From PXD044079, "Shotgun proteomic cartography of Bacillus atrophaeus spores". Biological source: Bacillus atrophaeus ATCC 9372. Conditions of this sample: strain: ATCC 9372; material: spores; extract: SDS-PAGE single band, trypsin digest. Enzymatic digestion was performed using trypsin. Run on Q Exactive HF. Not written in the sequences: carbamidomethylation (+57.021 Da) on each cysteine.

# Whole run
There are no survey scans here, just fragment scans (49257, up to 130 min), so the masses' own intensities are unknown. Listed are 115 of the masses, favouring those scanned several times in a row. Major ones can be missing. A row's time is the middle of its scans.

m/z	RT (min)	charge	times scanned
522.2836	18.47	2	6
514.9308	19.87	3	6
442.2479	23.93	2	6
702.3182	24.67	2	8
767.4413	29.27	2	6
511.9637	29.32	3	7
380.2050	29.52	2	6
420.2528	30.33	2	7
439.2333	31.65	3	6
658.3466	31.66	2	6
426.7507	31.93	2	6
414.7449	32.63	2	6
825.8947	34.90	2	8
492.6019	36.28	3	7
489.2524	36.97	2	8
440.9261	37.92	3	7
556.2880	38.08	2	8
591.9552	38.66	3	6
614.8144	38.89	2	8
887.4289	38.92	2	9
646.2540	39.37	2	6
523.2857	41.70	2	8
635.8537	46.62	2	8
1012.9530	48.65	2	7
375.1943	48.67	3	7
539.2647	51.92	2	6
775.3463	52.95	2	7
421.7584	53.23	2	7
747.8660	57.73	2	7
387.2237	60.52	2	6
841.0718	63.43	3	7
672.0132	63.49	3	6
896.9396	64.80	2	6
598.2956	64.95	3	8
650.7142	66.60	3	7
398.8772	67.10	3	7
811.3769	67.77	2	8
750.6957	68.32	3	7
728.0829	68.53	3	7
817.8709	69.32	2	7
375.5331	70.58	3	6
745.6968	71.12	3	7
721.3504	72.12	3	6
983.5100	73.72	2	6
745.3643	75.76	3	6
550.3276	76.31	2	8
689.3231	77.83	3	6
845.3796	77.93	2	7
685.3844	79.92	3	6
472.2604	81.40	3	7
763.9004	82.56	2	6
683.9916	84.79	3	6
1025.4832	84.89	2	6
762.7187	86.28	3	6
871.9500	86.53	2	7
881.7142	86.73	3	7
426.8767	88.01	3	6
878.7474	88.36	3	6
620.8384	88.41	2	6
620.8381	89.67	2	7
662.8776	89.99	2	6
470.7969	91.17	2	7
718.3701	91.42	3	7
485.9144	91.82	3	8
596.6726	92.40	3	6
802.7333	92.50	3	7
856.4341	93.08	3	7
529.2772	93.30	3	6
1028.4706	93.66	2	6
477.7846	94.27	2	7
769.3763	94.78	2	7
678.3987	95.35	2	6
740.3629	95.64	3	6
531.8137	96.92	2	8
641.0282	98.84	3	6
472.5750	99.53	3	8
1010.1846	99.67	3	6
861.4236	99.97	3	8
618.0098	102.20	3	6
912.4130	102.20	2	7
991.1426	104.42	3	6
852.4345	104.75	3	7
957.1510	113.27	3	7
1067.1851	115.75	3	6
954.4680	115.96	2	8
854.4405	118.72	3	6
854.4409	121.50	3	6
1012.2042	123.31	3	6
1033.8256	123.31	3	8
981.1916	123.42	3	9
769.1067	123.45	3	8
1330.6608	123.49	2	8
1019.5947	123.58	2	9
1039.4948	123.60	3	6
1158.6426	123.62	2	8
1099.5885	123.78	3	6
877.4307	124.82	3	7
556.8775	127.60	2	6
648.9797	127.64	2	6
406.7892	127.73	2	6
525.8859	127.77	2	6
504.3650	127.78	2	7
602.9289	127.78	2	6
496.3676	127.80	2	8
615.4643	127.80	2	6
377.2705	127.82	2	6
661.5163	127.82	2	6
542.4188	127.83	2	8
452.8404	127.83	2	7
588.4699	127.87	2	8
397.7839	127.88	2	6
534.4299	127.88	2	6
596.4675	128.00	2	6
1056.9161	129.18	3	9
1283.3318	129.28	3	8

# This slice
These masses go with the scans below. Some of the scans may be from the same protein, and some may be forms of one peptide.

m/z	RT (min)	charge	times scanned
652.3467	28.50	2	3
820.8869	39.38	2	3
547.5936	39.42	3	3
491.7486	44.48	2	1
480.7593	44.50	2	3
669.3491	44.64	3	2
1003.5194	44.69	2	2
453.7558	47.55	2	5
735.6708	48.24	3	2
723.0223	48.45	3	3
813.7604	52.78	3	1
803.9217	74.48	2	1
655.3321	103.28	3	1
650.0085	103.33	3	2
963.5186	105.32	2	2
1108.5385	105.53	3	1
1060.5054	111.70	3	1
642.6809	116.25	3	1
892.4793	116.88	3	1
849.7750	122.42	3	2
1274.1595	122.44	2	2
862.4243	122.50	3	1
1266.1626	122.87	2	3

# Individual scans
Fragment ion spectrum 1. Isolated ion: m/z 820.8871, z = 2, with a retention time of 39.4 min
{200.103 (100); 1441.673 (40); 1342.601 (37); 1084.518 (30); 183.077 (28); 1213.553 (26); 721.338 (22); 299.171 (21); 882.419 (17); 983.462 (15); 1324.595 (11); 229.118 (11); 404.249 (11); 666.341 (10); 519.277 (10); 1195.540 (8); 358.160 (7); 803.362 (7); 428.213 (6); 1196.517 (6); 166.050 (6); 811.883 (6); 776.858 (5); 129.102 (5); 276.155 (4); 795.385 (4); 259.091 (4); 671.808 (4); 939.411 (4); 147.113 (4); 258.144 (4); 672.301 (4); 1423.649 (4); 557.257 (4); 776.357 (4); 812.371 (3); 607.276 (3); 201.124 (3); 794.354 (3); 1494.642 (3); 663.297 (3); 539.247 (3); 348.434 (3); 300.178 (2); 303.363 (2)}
Fragment annotation:
y1: 147.113
y2: 276.155
y3: 404.249
y4: 519.277
y5: 666.341
y6: 795.385
y7: 882.419
y8: 983.462
y9: 1084.518
y10: 1213.553
y10(2+): 607.276
y11: 1342.601
y11(2+): 671.808
y12: 1441.673
y12(2+): 721.338
b2: 200.103
b3: 299.171
b4: 428.213
b5: 557.257
b13: 1494.642
y1-H2O: 129.102
y2-H2O: 258.144
y10-H2O: 1195.540
y10-NH3: 1196.517
y11-H2O: 1324.595
y11-NH3(2+): 663.297
y12-H2O: 1423.649
y13-H2O(2+): 776.357
y13-NH3(2+): 776.858
b2-NH3: 183.077
b5-H2O: 539.247
precursor-H2O(2+): 811.883
precursor-NH3(2+): 812.371
internal-VE-CO: 201.124
internal-VE: 229.118
internal-EE: 259.091
internal-VEE: 358.160
Likeliest peptide: AQVEETTSEFDKEK - confident

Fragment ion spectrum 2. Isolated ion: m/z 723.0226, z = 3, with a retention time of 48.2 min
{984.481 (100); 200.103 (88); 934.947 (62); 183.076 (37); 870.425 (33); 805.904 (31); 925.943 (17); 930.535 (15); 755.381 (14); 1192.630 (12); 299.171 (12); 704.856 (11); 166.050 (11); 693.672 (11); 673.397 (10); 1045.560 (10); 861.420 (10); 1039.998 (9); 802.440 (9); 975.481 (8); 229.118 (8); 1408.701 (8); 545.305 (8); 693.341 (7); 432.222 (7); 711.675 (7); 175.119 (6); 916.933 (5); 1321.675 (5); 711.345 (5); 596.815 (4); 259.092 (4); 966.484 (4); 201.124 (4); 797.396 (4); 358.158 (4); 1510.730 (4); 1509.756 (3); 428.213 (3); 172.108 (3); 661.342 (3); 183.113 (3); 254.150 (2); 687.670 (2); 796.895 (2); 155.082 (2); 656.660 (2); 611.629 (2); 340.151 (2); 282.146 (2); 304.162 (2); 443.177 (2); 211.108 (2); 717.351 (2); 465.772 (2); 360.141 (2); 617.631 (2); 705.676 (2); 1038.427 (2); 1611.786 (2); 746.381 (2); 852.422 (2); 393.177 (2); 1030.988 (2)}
Relative to scan 1, the neutral mass is about 526.29 Da heavier. The peaks in common include that scan's b2, b3 and b4. Shifted by that mass: that scan's y1 to 673.397 (y5 here), y2 to 802.440 (y6 here), y3 to 930.535 (y7 here), y4 to 1045.560 (y8 here), y5 to 1192.630 (y9 here).
Fragment annotation:
y1: 175.119
y2: 304.162
y3: 432.222
y4: 545.305
y5: 673.397
y6: 802.440
y7: 930.535
y7(2+): 465.772
y8: 1045.560
y9: 1192.630
y9(2+): 596.815
y10: 1321.675
y10(2+): 661.342
y11: 1408.701
y11(2+): 704.856
y12: 1509.756
y12(2+): 755.381
y13(2+): 805.904
y14(2+): 870.425
y15(2+): 934.947
y16(2+): 984.481
y16(3+): 656.660
b2: 200.103
b3: 299.171
b4: 428.213
y12-H2O(2+): 746.381
y13-H2O(2+): 796.895
y13-NH3(2+): 797.396
y14-H2O(2+): 861.420
y15-H2O(2+): 925.943
y16-H2O(2+): 975.481
y17-NH3(2+): 1039.998
b2-NH3: 183.076
b3-NH3: 282.146
a2: 172.108
precursor-NH3(3+): 717.351
internal-VE-CO: 201.124
internal-VE-H2O: 211.108
internal-VE: 229.118
internal-EE: 259.092
internal-VEE-H2O: 340.151
internal-VEE: 358.158
internal-EET: 360.141
Likeliest peptide: AQVEETTSEFDKEKLQER - confident

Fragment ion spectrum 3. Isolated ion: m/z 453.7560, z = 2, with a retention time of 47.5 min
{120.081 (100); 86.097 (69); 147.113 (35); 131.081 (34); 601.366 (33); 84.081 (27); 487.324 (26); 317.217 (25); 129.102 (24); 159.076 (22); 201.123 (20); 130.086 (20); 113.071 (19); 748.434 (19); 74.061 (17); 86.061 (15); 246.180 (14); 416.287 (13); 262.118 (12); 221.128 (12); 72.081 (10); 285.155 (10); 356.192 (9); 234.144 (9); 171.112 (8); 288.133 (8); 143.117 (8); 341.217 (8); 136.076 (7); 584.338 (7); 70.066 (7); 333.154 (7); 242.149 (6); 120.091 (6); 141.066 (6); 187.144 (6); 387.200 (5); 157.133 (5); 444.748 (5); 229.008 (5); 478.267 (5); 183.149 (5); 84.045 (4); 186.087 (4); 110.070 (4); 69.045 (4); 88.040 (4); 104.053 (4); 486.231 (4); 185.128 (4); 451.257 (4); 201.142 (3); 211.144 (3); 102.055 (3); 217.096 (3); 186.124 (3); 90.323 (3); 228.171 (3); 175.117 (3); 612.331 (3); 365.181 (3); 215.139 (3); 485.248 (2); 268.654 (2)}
Fragment annotation:
y1: 147.113
y2: 246.180
y3: 317.217
y4: 416.287
y5: 487.324
y6: 601.366
y7: 748.434
b2: 159.076
y1-H2O: 129.102
y1-NH3: 130.086
y2-H2O: 228.171
y6-NH3: 584.338
b2-H2O: 141.066
b3-H2O: 288.133
a2: 131.081
precursor-H2O(2+): 444.748
internal-AV-CO: 143.117
internal-AV: 171.112
internal-NA: 186.087
internal-AVA: 242.149
internal-FN: 262.118
internal-NAV: 285.155
internal-FNA: 333.154
internal-AVAV: 341.217
internal-NAVA: 356.192
imm(V): 72.081
imm(T): 74.061
imm(K-NH3): 84.081
imm(F): 120.081
Likeliest peptide: GTFNAVAVK - confident

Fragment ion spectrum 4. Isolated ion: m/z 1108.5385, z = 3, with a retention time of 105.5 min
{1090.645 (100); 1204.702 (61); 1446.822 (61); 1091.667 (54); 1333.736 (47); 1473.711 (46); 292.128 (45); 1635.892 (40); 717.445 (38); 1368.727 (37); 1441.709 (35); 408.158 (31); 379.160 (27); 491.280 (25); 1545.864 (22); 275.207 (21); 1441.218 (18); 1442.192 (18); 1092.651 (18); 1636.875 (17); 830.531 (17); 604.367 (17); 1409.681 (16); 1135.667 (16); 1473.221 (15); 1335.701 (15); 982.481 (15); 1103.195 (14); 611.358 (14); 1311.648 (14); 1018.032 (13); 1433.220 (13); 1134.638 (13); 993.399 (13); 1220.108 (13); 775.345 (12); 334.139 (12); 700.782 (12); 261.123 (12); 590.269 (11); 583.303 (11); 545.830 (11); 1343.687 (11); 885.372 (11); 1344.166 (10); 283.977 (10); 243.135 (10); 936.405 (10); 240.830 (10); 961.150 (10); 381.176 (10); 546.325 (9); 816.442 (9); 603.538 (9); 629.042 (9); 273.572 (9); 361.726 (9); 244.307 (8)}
Fragment annotation:
y2: 275.207
y4: 491.280
y5: 604.367
y6: 717.445
y7: 830.531
y9: 1090.645
y9(2+): 545.830
y10: 1204.702
y11: 1333.736
y12: 1446.822
y13: 1545.864
y21(2+): 1220.108
y25(2+): 1473.221
b3: 292.128
b4: 379.160
b8: 885.372
y25-CH4SO(2+): 1441.218
internal-LE: 243.135
internal-PY: 261.123
internal-PYM[Oxidation]: 408.158
y25-CH4SO(2+) M+1: 1441.709
y25(2+) M+1: 1473.711
Likeliest peptide: GYASPYM[Oxidation]VTDSDKM[Oxidation]EAVLENPYILITDKK - probable

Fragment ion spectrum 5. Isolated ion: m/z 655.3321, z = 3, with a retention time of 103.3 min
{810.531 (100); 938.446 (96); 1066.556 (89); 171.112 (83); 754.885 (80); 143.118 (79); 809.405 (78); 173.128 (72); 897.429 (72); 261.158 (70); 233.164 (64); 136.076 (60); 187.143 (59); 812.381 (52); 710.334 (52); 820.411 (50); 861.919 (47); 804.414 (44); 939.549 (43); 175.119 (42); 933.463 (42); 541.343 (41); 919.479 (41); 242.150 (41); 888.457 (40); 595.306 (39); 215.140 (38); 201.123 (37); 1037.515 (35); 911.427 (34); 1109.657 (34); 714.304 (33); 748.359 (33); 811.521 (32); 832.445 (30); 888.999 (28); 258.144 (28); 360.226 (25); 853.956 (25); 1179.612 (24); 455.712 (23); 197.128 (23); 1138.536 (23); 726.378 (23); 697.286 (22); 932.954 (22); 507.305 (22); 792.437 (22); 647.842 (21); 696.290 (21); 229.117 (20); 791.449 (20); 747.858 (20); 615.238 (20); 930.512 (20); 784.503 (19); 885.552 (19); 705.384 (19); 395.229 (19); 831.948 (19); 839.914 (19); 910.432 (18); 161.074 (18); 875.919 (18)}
Fragment annotation:
y1: 175.119
y7: 784.503
y8: 885.552
y9(2+): 507.305
y12(2+): 647.842
y14(2+): 747.858
y15(2+): 812.381
y16(2+): 861.919
y17(2+): 897.429
y18(2+): 932.954
b2: 171.112
b3: 242.150
a2: 143.118
y14(2+) M+1: 748.359
y18(2+) M+1: 933.463
Likeliest peptide: VAAVEAEGDAQTGINIVLR + a potassium ion in place of a proton (+37.956 Da) (site open) - probable

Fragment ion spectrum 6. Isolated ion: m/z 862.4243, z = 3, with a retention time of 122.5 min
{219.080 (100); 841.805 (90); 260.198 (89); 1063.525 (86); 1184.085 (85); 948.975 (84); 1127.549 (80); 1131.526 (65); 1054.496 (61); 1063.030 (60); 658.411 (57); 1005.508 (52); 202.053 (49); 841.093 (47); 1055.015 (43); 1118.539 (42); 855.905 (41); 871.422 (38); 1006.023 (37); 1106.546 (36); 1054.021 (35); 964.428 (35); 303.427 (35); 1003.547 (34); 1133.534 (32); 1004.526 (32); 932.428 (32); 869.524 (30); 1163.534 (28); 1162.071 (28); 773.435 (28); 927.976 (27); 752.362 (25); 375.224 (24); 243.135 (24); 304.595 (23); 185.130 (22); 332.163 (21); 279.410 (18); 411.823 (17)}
Fragment annotation:
y2: 260.198
y3: 375.224
y6: 658.411
y7: 773.435
y18(2+): 948.975
y19(2+): 1005.508
y20(2+): 1063.030
y21(2+): 1127.549
y22(2+): 1184.085
b2: 219.080
b3: 332.163
y20-H2O(2+): 1054.021
y21-H2O(2+): 1118.539
precursor-CH4SO(3+): 841.093
internal-LE: 243.135
y20(2+) M+1: 1063.525
Likeliest peptide: AM[Oxidation]LEDISVLTGGEVITEDLGLDLK and a calcium ion in place of two protons (+37.947 Da), position not fixed by the fragments - possible

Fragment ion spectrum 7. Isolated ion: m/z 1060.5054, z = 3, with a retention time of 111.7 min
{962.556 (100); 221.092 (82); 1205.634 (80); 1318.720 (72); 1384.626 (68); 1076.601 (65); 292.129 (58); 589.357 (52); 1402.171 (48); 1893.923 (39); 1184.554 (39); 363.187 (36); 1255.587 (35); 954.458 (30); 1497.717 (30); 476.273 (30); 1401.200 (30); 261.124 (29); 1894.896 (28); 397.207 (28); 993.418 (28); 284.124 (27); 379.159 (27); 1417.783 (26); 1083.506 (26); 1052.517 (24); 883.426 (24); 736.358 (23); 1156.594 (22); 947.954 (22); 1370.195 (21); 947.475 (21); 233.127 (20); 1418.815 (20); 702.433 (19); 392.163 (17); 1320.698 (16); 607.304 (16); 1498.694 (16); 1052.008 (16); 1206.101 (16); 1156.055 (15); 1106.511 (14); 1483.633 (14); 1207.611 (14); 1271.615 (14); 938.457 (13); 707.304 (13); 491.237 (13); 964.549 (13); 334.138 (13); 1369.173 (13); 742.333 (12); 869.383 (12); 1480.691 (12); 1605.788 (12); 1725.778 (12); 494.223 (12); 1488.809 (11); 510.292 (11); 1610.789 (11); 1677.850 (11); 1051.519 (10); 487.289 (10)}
Against scan 4, the neutral mass is about 144.10 Da lighter. Recurring here: scan 4's b3 and b4. Shifted by that mass, divided by the ion's charge: scan 4's y25(2+) to 1401.200 (y24(2+) here).
Fragment annotation:
y3: 363.187
y4: 476.273
y5: 589.357
y6: 702.433
y8: 962.556
y9: 1076.601
y10: 1205.634
y11: 1318.720
y12: 1417.783
y13: 1488.809
y20(2+): 1156.055
y24(2+): 1401.200
b2: 221.092
b3: 292.129
b4: 379.159
b8: 869.383
internal-PY-CO: 233.127
internal-PY: 261.124
internal-PYM: 392.163
internal-PYIL: 487.289
internal-PYMVTD: 707.304
Likeliest peptide: GYASPYMVTDSDKM[Oxidation]EAVLENPYILITDK - probable

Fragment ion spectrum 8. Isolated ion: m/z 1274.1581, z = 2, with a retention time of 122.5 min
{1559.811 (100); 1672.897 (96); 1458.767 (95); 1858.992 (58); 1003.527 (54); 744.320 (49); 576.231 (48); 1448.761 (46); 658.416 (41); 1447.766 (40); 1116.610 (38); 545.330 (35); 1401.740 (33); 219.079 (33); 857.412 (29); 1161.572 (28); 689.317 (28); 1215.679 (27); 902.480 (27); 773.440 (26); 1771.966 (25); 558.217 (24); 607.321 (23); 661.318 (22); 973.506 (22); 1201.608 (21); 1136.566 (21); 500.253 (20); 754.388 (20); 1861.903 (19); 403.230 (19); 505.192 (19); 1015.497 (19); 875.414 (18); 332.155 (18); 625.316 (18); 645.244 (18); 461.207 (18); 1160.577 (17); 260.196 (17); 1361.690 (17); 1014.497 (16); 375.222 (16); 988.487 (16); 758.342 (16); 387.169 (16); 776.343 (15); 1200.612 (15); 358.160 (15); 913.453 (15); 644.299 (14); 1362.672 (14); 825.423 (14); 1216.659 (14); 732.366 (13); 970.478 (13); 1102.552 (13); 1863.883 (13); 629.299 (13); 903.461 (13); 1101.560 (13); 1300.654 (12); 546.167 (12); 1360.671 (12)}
Fragment annotation:
y2: 260.196
y3: 375.222
y5: 545.330
y6: 658.416
y7: 773.440
y8: 902.480
y9: 1003.527
y10: 1116.610
y11: 1215.679
y13: 1401.740
y14: 1458.767
y15: 1559.811
y16: 1672.897
y17: 1771.966
y18: 1858.992
b2: 219.079
b4: 461.207
b5: 576.231
b6: 689.317
b7: 776.343
b8: 875.414
b5-H2O: 558.217
b6-CH4SO: 625.316
b7-H2O: 758.342
b8-H2O: 857.412
a6: 661.318
internal-LED: 358.160
internal-M[Oxidation]LED: 505.192
Likeliest peptide: AM[Oxidation]LEDISVLTGGEVITEDLGLDLK - confident
Another precursor seems to contribute: VIAEMGGKDTVVVDEDADVELAAQSIFTSAFGFAGQK (3+, m/z 1272.63): y4 403.230, y6 607.321, y7 754.388, y8 825.423, b11 1101.560, y11 1160.577

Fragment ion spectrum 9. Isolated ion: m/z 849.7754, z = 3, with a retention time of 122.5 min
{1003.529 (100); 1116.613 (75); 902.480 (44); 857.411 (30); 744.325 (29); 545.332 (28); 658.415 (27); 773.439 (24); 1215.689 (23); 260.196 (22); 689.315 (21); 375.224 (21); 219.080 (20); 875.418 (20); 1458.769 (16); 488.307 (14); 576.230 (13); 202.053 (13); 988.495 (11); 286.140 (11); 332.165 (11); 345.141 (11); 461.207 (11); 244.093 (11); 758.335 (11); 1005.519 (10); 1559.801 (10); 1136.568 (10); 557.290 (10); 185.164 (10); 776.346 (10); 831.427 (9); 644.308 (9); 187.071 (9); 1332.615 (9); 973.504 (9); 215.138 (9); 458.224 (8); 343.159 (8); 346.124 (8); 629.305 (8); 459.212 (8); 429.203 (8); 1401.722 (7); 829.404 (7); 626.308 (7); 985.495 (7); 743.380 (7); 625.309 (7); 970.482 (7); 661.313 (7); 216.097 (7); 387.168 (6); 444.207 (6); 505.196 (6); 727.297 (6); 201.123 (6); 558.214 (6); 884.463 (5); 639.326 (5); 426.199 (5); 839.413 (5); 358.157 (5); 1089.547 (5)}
Same neutral mass as scan 8, in a different charge state and at about the same time. The peaks in common include that scan's y6, y7, y8, y9, y10, y11, y14 and y15.
Fragment annotation:
y2: 260.196
y3: 375.224
y4: 488.307
y5: 545.332
y6: 658.415
y7: 773.439
y8: 902.480
y9: 1003.529
y10: 1116.613
y11: 1215.689
y14: 1458.769
y15: 1559.801
b2: 219.080
b3: 332.165
b4: 461.207
b5: 576.230
b6: 689.315
b7: 776.346
b8: 875.418
b9: 988.495
b10: 1089.547
b13: 1332.615
y8-H2O: 884.463
b5-H2O: 558.214
b7-H2O: 758.335
b8-H2O: 857.411
b9-H2O: 970.482
internal-GE: 187.071
internal-IS: 201.123
internal-LT: 215.138
internal-TGG: 216.097
internal-GGE: 244.093
internal-GEV: 286.140
internal-GGEV: 343.159
internal-TGGE: 345.141
internal-TED: 346.124
internal-LED: 358.157
internal-M[Oxidation]LED: 505.196
Likeliest peptide: AM[Oxidation]LEDISVLTGGEVITEDLGLDLK - confident

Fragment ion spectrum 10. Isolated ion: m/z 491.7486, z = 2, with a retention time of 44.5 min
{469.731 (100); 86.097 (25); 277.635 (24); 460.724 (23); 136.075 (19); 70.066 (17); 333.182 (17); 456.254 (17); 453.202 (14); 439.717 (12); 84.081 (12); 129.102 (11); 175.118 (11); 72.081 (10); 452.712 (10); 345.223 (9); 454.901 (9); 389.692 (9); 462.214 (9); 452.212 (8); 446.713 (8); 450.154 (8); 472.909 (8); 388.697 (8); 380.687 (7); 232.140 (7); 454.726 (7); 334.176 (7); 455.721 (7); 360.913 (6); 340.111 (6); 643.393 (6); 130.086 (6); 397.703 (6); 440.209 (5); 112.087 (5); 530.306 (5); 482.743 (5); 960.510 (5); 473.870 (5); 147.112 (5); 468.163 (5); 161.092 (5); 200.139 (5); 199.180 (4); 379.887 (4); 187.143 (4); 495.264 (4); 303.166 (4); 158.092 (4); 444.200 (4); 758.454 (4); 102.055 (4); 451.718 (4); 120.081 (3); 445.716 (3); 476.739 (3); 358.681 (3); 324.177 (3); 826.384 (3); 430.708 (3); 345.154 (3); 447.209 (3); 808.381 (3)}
Fragment annotation:
y1: 175.118
y2: 232.140
y3: 345.223
y5: 530.306
y6: 643.393
y7(2+): 397.703
b3: 340.111
b4: 453.202
b8: 808.381
y1-NH3: 158.092
y4-NH3: 456.254
y7-H2O(2+): 388.697
y8-NH3(2+): 439.717
a2: 161.092
precursor-H2O(2+): 482.743
imm(L/I): 86.097
imm(R-NH3): 112.087
Likeliest peptide: STEIGQLGR plus a sodium ion in place of a proton (+21.982 Da), site not determined - probable

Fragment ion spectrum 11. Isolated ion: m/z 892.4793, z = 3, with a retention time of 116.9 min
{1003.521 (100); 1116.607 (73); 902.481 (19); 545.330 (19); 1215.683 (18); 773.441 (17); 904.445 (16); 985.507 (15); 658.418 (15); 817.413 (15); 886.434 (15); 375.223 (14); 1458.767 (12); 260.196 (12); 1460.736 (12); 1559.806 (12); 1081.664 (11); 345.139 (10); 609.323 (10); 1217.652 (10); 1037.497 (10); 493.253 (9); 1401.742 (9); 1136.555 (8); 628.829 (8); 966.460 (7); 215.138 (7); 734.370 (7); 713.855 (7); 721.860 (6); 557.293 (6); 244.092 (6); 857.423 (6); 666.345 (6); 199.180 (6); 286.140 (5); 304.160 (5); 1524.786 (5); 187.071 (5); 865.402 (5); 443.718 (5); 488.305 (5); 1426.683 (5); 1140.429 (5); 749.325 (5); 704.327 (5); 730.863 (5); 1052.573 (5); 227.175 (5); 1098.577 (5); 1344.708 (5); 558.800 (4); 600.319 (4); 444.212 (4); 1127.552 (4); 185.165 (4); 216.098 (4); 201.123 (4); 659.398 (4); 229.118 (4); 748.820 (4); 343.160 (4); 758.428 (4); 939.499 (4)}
Against scan 9, this peptide measures about 128.11 Da heavier. The peaks in common include scan 9's y3, y4, y5, y6, y7, y8, y11 and y14. Shifted by that mass: that scan's b5 to 704.327 (b6 here), b6 to 817.413 (b7 here), b7 to 904.445 (b8 here), b8 to 1003.521 (b9 here), b9 to 1116.607 (b10 here).
Fragment annotation:
y2: 260.196
y3: 375.223
y4: 488.305
y5: 545.330
y6: 658.418
y7: 773.441
y8: 902.481
y11: 1215.683
y12: 1344.708
y13: 1401.742
y14: 1458.767
b6: 704.327
b7: 817.413
b8: 904.445
b9: 1003.521
b10: 1116.607
b10(2+): 558.800
b11: 1217.652
b11(2+): 609.323
b13(2+): 666.345
b14: 1460.736
b14(2+): 730.863
b15: 1559.806
b8-H2O: 886.434
b8-H2O(2+): 443.718
b8-NH3(2+): 444.212
b9-H2O: 985.507
b9-H2O(2+): 493.253
b10-H2O: 1098.577
b11-H2O(2+): 600.319
b12-H2O(2+): 628.829
b14-H2O(2+): 721.860
internal-GE: 187.071
internal-IS: 201.123
internal-LT: 215.138
internal-TGG: 216.098
internal-DI: 229.118
internal-GGE: 244.092
internal-GEV: 286.140
internal-GGEV: 343.160
internal-TGGE: 345.139
Likeliest peptide: KAM[Oxidation]LEDISVLTGGEVITEDLGLDLK - probable

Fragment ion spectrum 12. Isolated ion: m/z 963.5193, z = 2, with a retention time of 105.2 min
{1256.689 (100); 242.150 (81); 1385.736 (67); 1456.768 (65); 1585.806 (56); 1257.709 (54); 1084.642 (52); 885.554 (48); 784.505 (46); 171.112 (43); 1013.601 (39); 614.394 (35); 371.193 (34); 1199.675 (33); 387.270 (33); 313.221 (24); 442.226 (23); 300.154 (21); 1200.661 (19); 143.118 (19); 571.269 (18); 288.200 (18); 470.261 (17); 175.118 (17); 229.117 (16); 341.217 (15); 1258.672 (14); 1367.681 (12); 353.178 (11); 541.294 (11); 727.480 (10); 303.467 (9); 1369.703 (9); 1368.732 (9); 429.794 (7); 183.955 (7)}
Against scan 5, the neutral mass is about 37.95 Da lighter. Shared peaks include scan 5's b2, b3, y1, y7 and y8.
Fragment annotation:
y1: 175.118
y2: 288.200
y3: 387.270
y5: 614.394
y6: 727.480
y7: 784.505
y8: 885.554
y9: 1013.601
y10: 1084.642
y11: 1199.675
y12: 1256.689
y13: 1385.736
y14: 1456.768
y15: 1585.806
b2: 171.112
b3: 242.150
b4: 341.217
b5: 470.261
b6: 541.294
a2: 143.118
a4: 313.221
internal-VE: 229.117
internal-AVE: 300.154
internal-AAVE: 371.193
Likeliest peptide: VAAVEAEGDAQTGINIVLR - confident

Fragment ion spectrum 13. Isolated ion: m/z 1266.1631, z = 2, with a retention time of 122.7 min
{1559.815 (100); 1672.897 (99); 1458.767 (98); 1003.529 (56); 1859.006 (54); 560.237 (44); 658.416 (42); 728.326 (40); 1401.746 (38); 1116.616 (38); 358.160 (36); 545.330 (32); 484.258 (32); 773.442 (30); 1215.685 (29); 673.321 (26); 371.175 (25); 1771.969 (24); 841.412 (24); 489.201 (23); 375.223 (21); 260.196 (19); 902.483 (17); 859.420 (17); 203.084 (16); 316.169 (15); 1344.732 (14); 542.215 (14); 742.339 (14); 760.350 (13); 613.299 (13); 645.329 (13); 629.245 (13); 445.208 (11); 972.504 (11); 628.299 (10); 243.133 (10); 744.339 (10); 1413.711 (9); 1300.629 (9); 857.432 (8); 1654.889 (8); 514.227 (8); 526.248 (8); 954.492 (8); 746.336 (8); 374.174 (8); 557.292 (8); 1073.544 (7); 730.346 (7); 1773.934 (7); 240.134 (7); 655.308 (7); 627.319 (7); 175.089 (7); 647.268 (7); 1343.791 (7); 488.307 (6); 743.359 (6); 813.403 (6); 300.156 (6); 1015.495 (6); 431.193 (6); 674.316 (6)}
Compared with scan 8, this peptide measures about 15.99 Da lighter. Recurring here: scan 8's y10, y11, y13, y14, y15, y16, y17 and y18. Moved by the same mass: that scan's b2 to 203.084, b4 to 445.208, b5 to 560.237, b6 to 673.321, b7 to 760.350.
Fragment annotation:
y2: 260.196
y3: 375.223
y4: 488.307
y5: 545.330
y6: 658.416
y7: 773.442
y8: 902.483
y9: 1003.529
y10: 1116.616
y11: 1215.685
y12: 1344.732
y13: 1401.746
y14: 1458.767
y15: 1559.815
y16: 1672.897
y17: 1771.969
y18: 1859.006
b2: 203.084
b3: 316.169
b4: 445.208
b5: 560.237
b6: 673.321
b7: 760.350
b8: 859.420
b9: 972.504
b10: 1073.544
y16-H2O: 1654.889
b6-H2O: 655.308
b7-H2O: 742.339
b8-H2O: 841.412
b9-H2O: 954.492
a2: 175.089
a6: 645.329
internal-LE: 243.133
internal-LED: 358.160
internal-MLE: 374.174
internal-MLED: 489.201
Likeliest peptide: AMLEDISVLTGGEVITEDLGLDLK - confident

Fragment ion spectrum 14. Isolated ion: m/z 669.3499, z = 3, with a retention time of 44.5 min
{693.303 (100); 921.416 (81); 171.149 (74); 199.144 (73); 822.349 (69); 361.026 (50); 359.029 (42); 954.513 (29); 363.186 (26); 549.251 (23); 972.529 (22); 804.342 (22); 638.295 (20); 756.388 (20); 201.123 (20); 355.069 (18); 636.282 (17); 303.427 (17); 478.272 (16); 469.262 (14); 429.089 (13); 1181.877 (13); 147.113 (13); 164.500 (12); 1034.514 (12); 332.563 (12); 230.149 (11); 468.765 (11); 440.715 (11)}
Fragment annotation:
y1: 147.113
y3: 363.186
y5: 549.251
y6: 636.282
y7: 693.303
y8: 822.349
y9: 921.416
y10: 1034.514
b2: 199.144
b9: 972.529
y8-H2O: 804.342
b9-H2O: 954.513
a2: 171.149
internal-VT: 201.123
internal-TK: 230.149
Likeliest peptide: VVVTKENTTIVEGSGETDK - confident

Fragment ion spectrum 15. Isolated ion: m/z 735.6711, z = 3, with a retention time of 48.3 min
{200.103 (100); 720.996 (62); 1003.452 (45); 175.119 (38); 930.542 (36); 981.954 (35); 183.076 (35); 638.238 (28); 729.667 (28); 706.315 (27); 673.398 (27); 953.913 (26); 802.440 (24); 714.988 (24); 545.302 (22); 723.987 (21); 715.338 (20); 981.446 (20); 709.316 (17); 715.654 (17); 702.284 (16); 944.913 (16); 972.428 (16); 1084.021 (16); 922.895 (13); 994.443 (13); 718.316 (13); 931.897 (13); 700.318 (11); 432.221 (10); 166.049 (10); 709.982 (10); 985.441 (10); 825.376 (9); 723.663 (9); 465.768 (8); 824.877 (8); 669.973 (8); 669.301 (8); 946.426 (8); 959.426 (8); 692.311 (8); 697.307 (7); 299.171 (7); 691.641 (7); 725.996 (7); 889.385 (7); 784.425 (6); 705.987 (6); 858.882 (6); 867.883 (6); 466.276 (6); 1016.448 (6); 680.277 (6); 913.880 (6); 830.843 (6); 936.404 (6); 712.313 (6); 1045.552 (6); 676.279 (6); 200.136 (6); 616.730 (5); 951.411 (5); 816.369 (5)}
Relative to scan 2, this peptide measures about 37.95 Da heavier. The peaks in common include that scan's y1, y3, y4, y5, y6, y7, y7(2+) and y8. Shifted by that mass, divided by the ion's charge: scan 2's y13(2+) to 824.877, y14(2+) to 889.385, y15(2+) to 953.913, y16(2+) to 1003.452, y16(3+) to 669.301.
Fragment annotation:
y1: 175.119
y3: 432.221
y4: 545.302
y5: 673.398
y6: 802.440
y7: 930.542
y7(2+): 465.768
y8: 1045.552
y13(2+): 824.877
y14(2+): 889.385
y15(2+): 953.913
y16(2+): 1003.452
y16(3+): 669.301
b2: 200.103
b3: 299.171
b12(2+): 702.284
b14(2+): 830.843
b16(2+): 951.411
y6-H2O: 784.425
y13-NH3(2+): 816.369
y15-H2O(2+): 944.913
y16-H2O(2+): 994.443
b2-NH3: 183.076
precursor-H2O(3+): 729.667
y13(2+) M+1: 825.376
Likeliest peptide: AQVEETTSEFDKEKLQER and a calcium ion in place of two protons (+37.947 Da), position not fixed by the fragments - probable

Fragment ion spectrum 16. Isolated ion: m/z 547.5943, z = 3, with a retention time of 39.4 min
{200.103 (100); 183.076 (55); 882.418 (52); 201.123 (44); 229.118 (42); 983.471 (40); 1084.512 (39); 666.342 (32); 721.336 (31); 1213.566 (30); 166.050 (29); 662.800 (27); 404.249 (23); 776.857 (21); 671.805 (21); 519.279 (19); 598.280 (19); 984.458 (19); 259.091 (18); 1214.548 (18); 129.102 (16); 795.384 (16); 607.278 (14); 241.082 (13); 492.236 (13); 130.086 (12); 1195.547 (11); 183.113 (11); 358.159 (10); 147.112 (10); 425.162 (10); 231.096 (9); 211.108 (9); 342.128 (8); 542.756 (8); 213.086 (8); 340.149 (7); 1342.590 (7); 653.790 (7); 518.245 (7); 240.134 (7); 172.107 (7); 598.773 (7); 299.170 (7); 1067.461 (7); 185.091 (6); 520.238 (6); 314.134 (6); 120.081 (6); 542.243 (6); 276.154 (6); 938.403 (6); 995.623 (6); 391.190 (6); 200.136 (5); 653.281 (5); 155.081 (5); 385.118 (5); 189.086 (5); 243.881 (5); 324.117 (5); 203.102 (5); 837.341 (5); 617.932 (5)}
The same neutral mass as scan 1, in a different charge state and at about the same time. The peaks in common include that scan's y7, y8, y9, y10, y10(2+), y11, y11(2+) and y12(2+).
Fragment annotation:
y1: 147.112
y2: 276.154
y3: 404.249
y4: 519.279
y5: 666.342
y6: 795.384
y7: 882.418
y8: 983.471
y8(2+): 492.236
y9: 1084.512
y9(2+): 542.756
y10: 1213.566
y10(2+): 607.278
y11: 1342.590
y11(2+): 671.805
y12(2+): 721.336
b2: 200.103
b3: 299.170
y1-H2O: 129.102
y1-NH3: 130.086
y10-H2O: 1195.547
y10-H2O(2+): 598.280
y10-NH3(2+): 598.773
y11-H2O(2+): 662.800
y13-NH3(2+): 776.857
b2-NH3: 183.076
a2: 172.107
internal-TT-H2O: 185.091
internal-TS: 189.086
internal-VE-CO: 201.123
internal-TT: 203.102
internal-VE-H2O: 211.108
internal-ET-H2O: 213.086
internal-VE: 229.118
internal-ET: 231.096
internal-EE-H2O: 241.082
internal-EE: 259.091
internal-VEE-H2O: 340.149
internal-VEE: 358.159
internal-EFDK: 520.238
imm(F): 120.081
Likeliest peptide: AQVEETTSEFDKEK - confident

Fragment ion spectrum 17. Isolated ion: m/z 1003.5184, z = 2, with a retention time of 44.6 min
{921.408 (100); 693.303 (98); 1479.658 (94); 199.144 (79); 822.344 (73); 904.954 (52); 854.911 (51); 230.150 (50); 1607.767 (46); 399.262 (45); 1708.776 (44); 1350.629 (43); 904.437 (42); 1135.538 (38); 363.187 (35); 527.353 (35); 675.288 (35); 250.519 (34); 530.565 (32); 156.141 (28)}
Same neutral mass as scan 14, at another charge and at about the same time. Recurring here: that scan's b2, y3, y7, y8 and y9.
Fragment annotation:
y3: 363.187
y7: 693.303
y8: 822.344
y9: 921.408
y11: 1135.538
y13: 1350.629
y14: 1479.658
y15: 1607.767
y16(2+): 854.911
y17(2+): 904.437
b2: 199.144
b4: 399.262
b5: 527.353
y7-H2O: 675.288
internal-TK: 230.150
Likeliest peptide: VVVTKENTTIVEGSGETDK - confident

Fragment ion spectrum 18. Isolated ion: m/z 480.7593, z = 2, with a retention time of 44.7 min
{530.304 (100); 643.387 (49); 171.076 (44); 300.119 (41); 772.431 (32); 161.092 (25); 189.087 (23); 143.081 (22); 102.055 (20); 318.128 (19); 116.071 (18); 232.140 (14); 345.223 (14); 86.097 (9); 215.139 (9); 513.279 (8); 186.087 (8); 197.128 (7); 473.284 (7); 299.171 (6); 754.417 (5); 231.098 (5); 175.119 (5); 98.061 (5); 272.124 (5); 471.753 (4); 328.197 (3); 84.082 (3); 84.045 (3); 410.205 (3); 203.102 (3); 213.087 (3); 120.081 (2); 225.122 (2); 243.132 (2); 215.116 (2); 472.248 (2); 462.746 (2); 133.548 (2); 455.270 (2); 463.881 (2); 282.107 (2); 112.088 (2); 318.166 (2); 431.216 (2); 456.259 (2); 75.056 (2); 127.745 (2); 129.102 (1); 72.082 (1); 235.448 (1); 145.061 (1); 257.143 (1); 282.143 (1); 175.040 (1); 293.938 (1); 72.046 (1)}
Compared with scan 10, the neutral mass is about 21.98 Da lighter. The peaks in common include that scan's y1, y2, y3, y5 and y6. Shifted by that mass: that scan's b3 to 318.128, b4 to 431.216.
Fragment annotation:
y1: 175.119
y2: 232.140
y3: 345.223
y4: 473.284
y5: 530.304
y6: 643.387
y7: 772.431
b2: 189.087
b3: 318.128
b4: 431.216
y2-NH3: 215.116
y3-NH3: 328.197
y4-H2O: 455.270
y4-NH3: 456.259
y5-NH3: 513.279
y5-NH3(2+): 257.143
y7-H2O: 754.417
b2-H2O: 171.076
b3-H2O: 300.119
a2: 161.092
precursor-H2O(2+): 471.753
precursor-NH3(2+): 472.248
internal-GQ: 186.087
internal-TE-CO: 203.102
internal-TE-H2O: 213.087
internal-EI-CO: 215.139
internal-EI-H2O: 225.122
internal-TE: 231.098
internal-EI: 243.132
internal-IGQ: 299.171
imm(E-H2O): 84.045
imm(L/I): 86.097
imm(E): 102.055
imm(R-NH3): 112.088
Likeliest peptide: STEIGQLGR - confident

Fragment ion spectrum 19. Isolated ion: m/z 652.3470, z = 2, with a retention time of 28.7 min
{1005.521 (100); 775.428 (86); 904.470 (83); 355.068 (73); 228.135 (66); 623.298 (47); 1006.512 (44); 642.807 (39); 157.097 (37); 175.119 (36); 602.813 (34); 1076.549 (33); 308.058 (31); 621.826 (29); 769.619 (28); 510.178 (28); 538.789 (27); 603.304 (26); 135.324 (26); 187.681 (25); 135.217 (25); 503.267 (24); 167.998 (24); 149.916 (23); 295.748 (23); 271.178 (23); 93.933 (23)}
Fragment annotation:
y1: 175.119
y6: 775.428
y7: 904.470
y8: 1005.521
y8(2+): 503.267
y9: 1076.549
y9(2+): 538.789
y11(2+): 602.813
b2: 157.097
b3: 228.135
Likeliest peptide: VGAATETELKER - confident

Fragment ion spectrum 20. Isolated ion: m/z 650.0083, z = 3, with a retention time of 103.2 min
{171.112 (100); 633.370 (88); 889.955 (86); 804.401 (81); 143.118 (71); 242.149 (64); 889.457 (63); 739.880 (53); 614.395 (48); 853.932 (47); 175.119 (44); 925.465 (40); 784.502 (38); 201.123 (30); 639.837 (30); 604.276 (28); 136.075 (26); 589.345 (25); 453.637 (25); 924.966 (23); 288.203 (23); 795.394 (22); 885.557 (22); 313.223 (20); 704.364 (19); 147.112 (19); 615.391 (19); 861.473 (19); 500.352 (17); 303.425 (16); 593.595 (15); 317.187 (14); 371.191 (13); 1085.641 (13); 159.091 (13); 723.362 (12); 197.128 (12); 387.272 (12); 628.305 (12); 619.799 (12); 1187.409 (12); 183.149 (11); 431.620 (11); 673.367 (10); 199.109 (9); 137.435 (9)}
Relative to scan 12, this peptide measures about 21.98 Da heavier. The peaks in common include scan 12's b2, b3, y1, y2, y3, y5, y7 and y8.
Fragment annotation:
y1: 175.119
y2: 288.203
y3: 387.272
y4: 500.352
y5: 614.395
y7: 784.502
y8: 885.557
y12(2+): 639.837
y13(2+): 704.364
y14(2+): 739.880
y15(2+): 804.401
y16(2+): 853.932
y17(2+): 889.457
y18(2+): 924.966
b2: 171.112
b3: 242.149
y15-H2O(2+): 795.394
a2: 143.118
internal-AAVE: 371.191
y17(2+) M+1: 889.955
y18(2+) M+1: 925.465
Likeliest peptide: VAAVEAEGDAQTGINIVLR and a sodium ion in place of a proton (+21.982 Da), position not fixed by the fragments - probable

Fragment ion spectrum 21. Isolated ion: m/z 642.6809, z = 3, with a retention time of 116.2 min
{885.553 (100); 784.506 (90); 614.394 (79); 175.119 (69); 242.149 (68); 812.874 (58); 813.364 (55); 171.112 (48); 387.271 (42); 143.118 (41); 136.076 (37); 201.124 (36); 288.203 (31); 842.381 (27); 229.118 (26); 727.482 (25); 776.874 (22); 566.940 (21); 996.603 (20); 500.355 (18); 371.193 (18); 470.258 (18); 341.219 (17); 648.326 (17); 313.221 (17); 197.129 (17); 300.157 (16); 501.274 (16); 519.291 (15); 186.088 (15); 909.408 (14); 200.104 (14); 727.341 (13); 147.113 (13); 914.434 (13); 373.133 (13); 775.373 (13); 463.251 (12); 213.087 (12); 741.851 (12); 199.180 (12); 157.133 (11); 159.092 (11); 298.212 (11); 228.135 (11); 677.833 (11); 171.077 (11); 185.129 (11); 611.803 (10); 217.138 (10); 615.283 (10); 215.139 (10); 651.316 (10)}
Same neutral mass as scan 12, in a different charge state, but 11 min later. The peaks in common include scan 12's b5, y1, y2, y3, y5, y6, y7 and y8.
Fragment annotation:
y1: 175.119
y2: 288.203
y3: 387.271
y4: 500.355
y5: 614.394
y6: 727.482
y7: 784.506
y8: 885.553
b2: 171.112
b3: 242.149
b4: 341.219
b5: 470.258
b9: 842.381
a2: 143.118
a4: 313.221
internal-AQ: 200.104
internal-VE-CO: 201.124
internal-IN: 228.135
internal-VE: 229.118
internal-AVE: 300.157
internal-AAVE: 371.193
internal-AEGD: 373.133
Likeliest peptide: VAAVEAEGDAQTGINIVLR - confident

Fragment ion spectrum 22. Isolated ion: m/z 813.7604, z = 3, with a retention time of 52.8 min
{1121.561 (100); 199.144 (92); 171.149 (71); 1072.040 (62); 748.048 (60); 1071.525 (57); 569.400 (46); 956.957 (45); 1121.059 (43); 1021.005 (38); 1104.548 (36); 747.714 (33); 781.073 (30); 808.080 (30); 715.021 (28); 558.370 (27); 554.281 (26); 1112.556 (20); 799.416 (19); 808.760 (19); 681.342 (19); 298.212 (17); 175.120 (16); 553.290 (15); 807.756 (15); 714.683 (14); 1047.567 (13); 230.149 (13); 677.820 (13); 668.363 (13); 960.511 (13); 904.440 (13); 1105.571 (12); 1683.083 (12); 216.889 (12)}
Fragment annotation:
y1: 175.120
y5: 558.370
y9: 960.511
y11: 1104.548
y13(2+): 677.820
y18(2+): 956.957
y19(2+): 1021.005
y20(2+): 1071.525
y21(2+): 1121.059
y21(3+): 747.714
b2: 199.144
b3: 298.212
b12(2+): 668.363
y21-NH3(2+): 1112.556
a2: 171.149
precursor-H2O(3+): 807.756
precursor-NH3(3+): 808.080
internal-TK: 230.149
y21(3+) M+1: 748.048
y21(2+) M+1: 1121.561
Likeliest peptide: VVVTKENTTIVEGSGETDKIAAR with a sodium ion in place of a proton (+21.982 Da); the site is not settled - possible

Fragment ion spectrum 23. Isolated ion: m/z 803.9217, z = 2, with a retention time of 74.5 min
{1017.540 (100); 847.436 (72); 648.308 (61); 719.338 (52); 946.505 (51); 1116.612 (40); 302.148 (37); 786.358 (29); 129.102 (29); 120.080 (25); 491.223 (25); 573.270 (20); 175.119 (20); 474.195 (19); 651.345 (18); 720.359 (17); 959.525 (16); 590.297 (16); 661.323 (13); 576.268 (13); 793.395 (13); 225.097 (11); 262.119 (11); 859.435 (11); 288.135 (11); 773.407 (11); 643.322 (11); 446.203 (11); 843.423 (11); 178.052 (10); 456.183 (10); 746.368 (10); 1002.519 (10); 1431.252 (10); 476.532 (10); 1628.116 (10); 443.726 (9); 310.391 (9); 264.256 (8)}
Compared with scan 3, this peptide measures about 700.33 Da heavier. Shifted by that mass: that scan's y1 to 847.436 (y8 here), y2 to 946.505 (y9 here), y3 to 1017.540 (y10 here), y4 to 1116.612 (y11 here).
Fragment annotation:
y1: 175.119
y6: 648.308
y7: 719.338
y8: 847.436
y9: 946.505
y10: 1017.540
y11: 1116.612
y13(2+): 651.345
b5: 491.223
b6: 590.297
b7: 661.323
b10: 959.525
b3-H2O: 288.135
b5-NH3: 474.195
b6-NH3: 573.270
b7-H2O: 643.322
internal-FN: 262.119
internal-PGF: 302.148
imm(F): 120.080
Likeliest peptide: GTFNAVAVKAPGFGDR - confident

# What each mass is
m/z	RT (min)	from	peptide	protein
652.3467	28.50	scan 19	VGAATETELKER	groEL
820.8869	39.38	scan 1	AQVEETTSEFDKEK	groEL
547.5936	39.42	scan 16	AQVEETTSEFDKEK	groEL
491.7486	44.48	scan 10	STEIGQLGR, carrying a sodium ion in place of a proton (+21.982 Da) at an undetermined site	groEL
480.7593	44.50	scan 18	STEIGQLGR	groEL
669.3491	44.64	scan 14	VVVTKENTTIVEGSGETDK	groEL
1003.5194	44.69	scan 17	VVVTKENTTIVEGSGETDK	groEL
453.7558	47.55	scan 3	GTFNAVAVK	groEL
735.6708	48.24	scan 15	AQVEETTSEFDKEKLQER plus a calcium ion in place of two protons (+37.947 Da), site not determined	groEL
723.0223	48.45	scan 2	AQVEETTSEFDKEKLQER	groEL
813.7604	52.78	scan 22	VVVTKENTTIVEGSGETDKIAAR + a sodium ion in place of a proton (+21.982 Da) (site open) (only a guess)	groEL, if the peptide is right
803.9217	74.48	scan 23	GTFNAVAVKAPGFGDR	groEL
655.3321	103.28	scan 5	VAAVEAEGDAQTGINIVLR, carrying a potassium ion in place of a proton (+37.956 Da) at an undetermined site	groEL
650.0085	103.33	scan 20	VAAVEAEGDAQTGINIVLR, carrying a sodium ion in place of a proton (+21.982 Da) at an undetermined site	groEL
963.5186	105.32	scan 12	VAAVEAEGDAQTGINIVLR	groEL
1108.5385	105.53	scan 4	GYASPYM[Oxidation]VTDSDKM[Oxidation]EAVLENPYILITDKK	groEL
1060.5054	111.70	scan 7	GYASPYMVTDSDKM[Oxidation]EAVLENPYILITDK	groEL
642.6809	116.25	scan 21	VAAVEAEGDAQTGINIVLR	groEL
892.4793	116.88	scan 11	KAM[Oxidation]LEDISVLTGGEVITEDLGLDLK	groEL
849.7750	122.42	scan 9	AM[Oxidation]LEDISVLTGGEVITEDLGLDLK	groEL
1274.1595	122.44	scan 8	AM[Oxidation]LEDISVLTGGEVITEDLGLDLK	groEL
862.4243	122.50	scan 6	AM[Oxidation]LEDISVLTGGEVITEDLGLDLK with a calcium ion in place of two protons (+37.947 Da); the site is not settled (only a guess)	groEL, if the peptide is right
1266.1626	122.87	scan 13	AMLEDISVLTGGEVITEDLGLDLK	groEL

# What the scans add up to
- Scans 1, 2, 3, 4, 5, 7, 8, 9, 10, 11, 12, 13, 14, 15, 16, 17, 18, 19, 20, 21 and 23: 12 peptides of Chaperonin GroEL (groEL, A0ABM5LTA9). These scans cover residues 196-224, 267-282, 284-317, 321-339, 349-366, 379-390 and 424-442 of its 544 residues. Scans 6 and 22 may belong here too.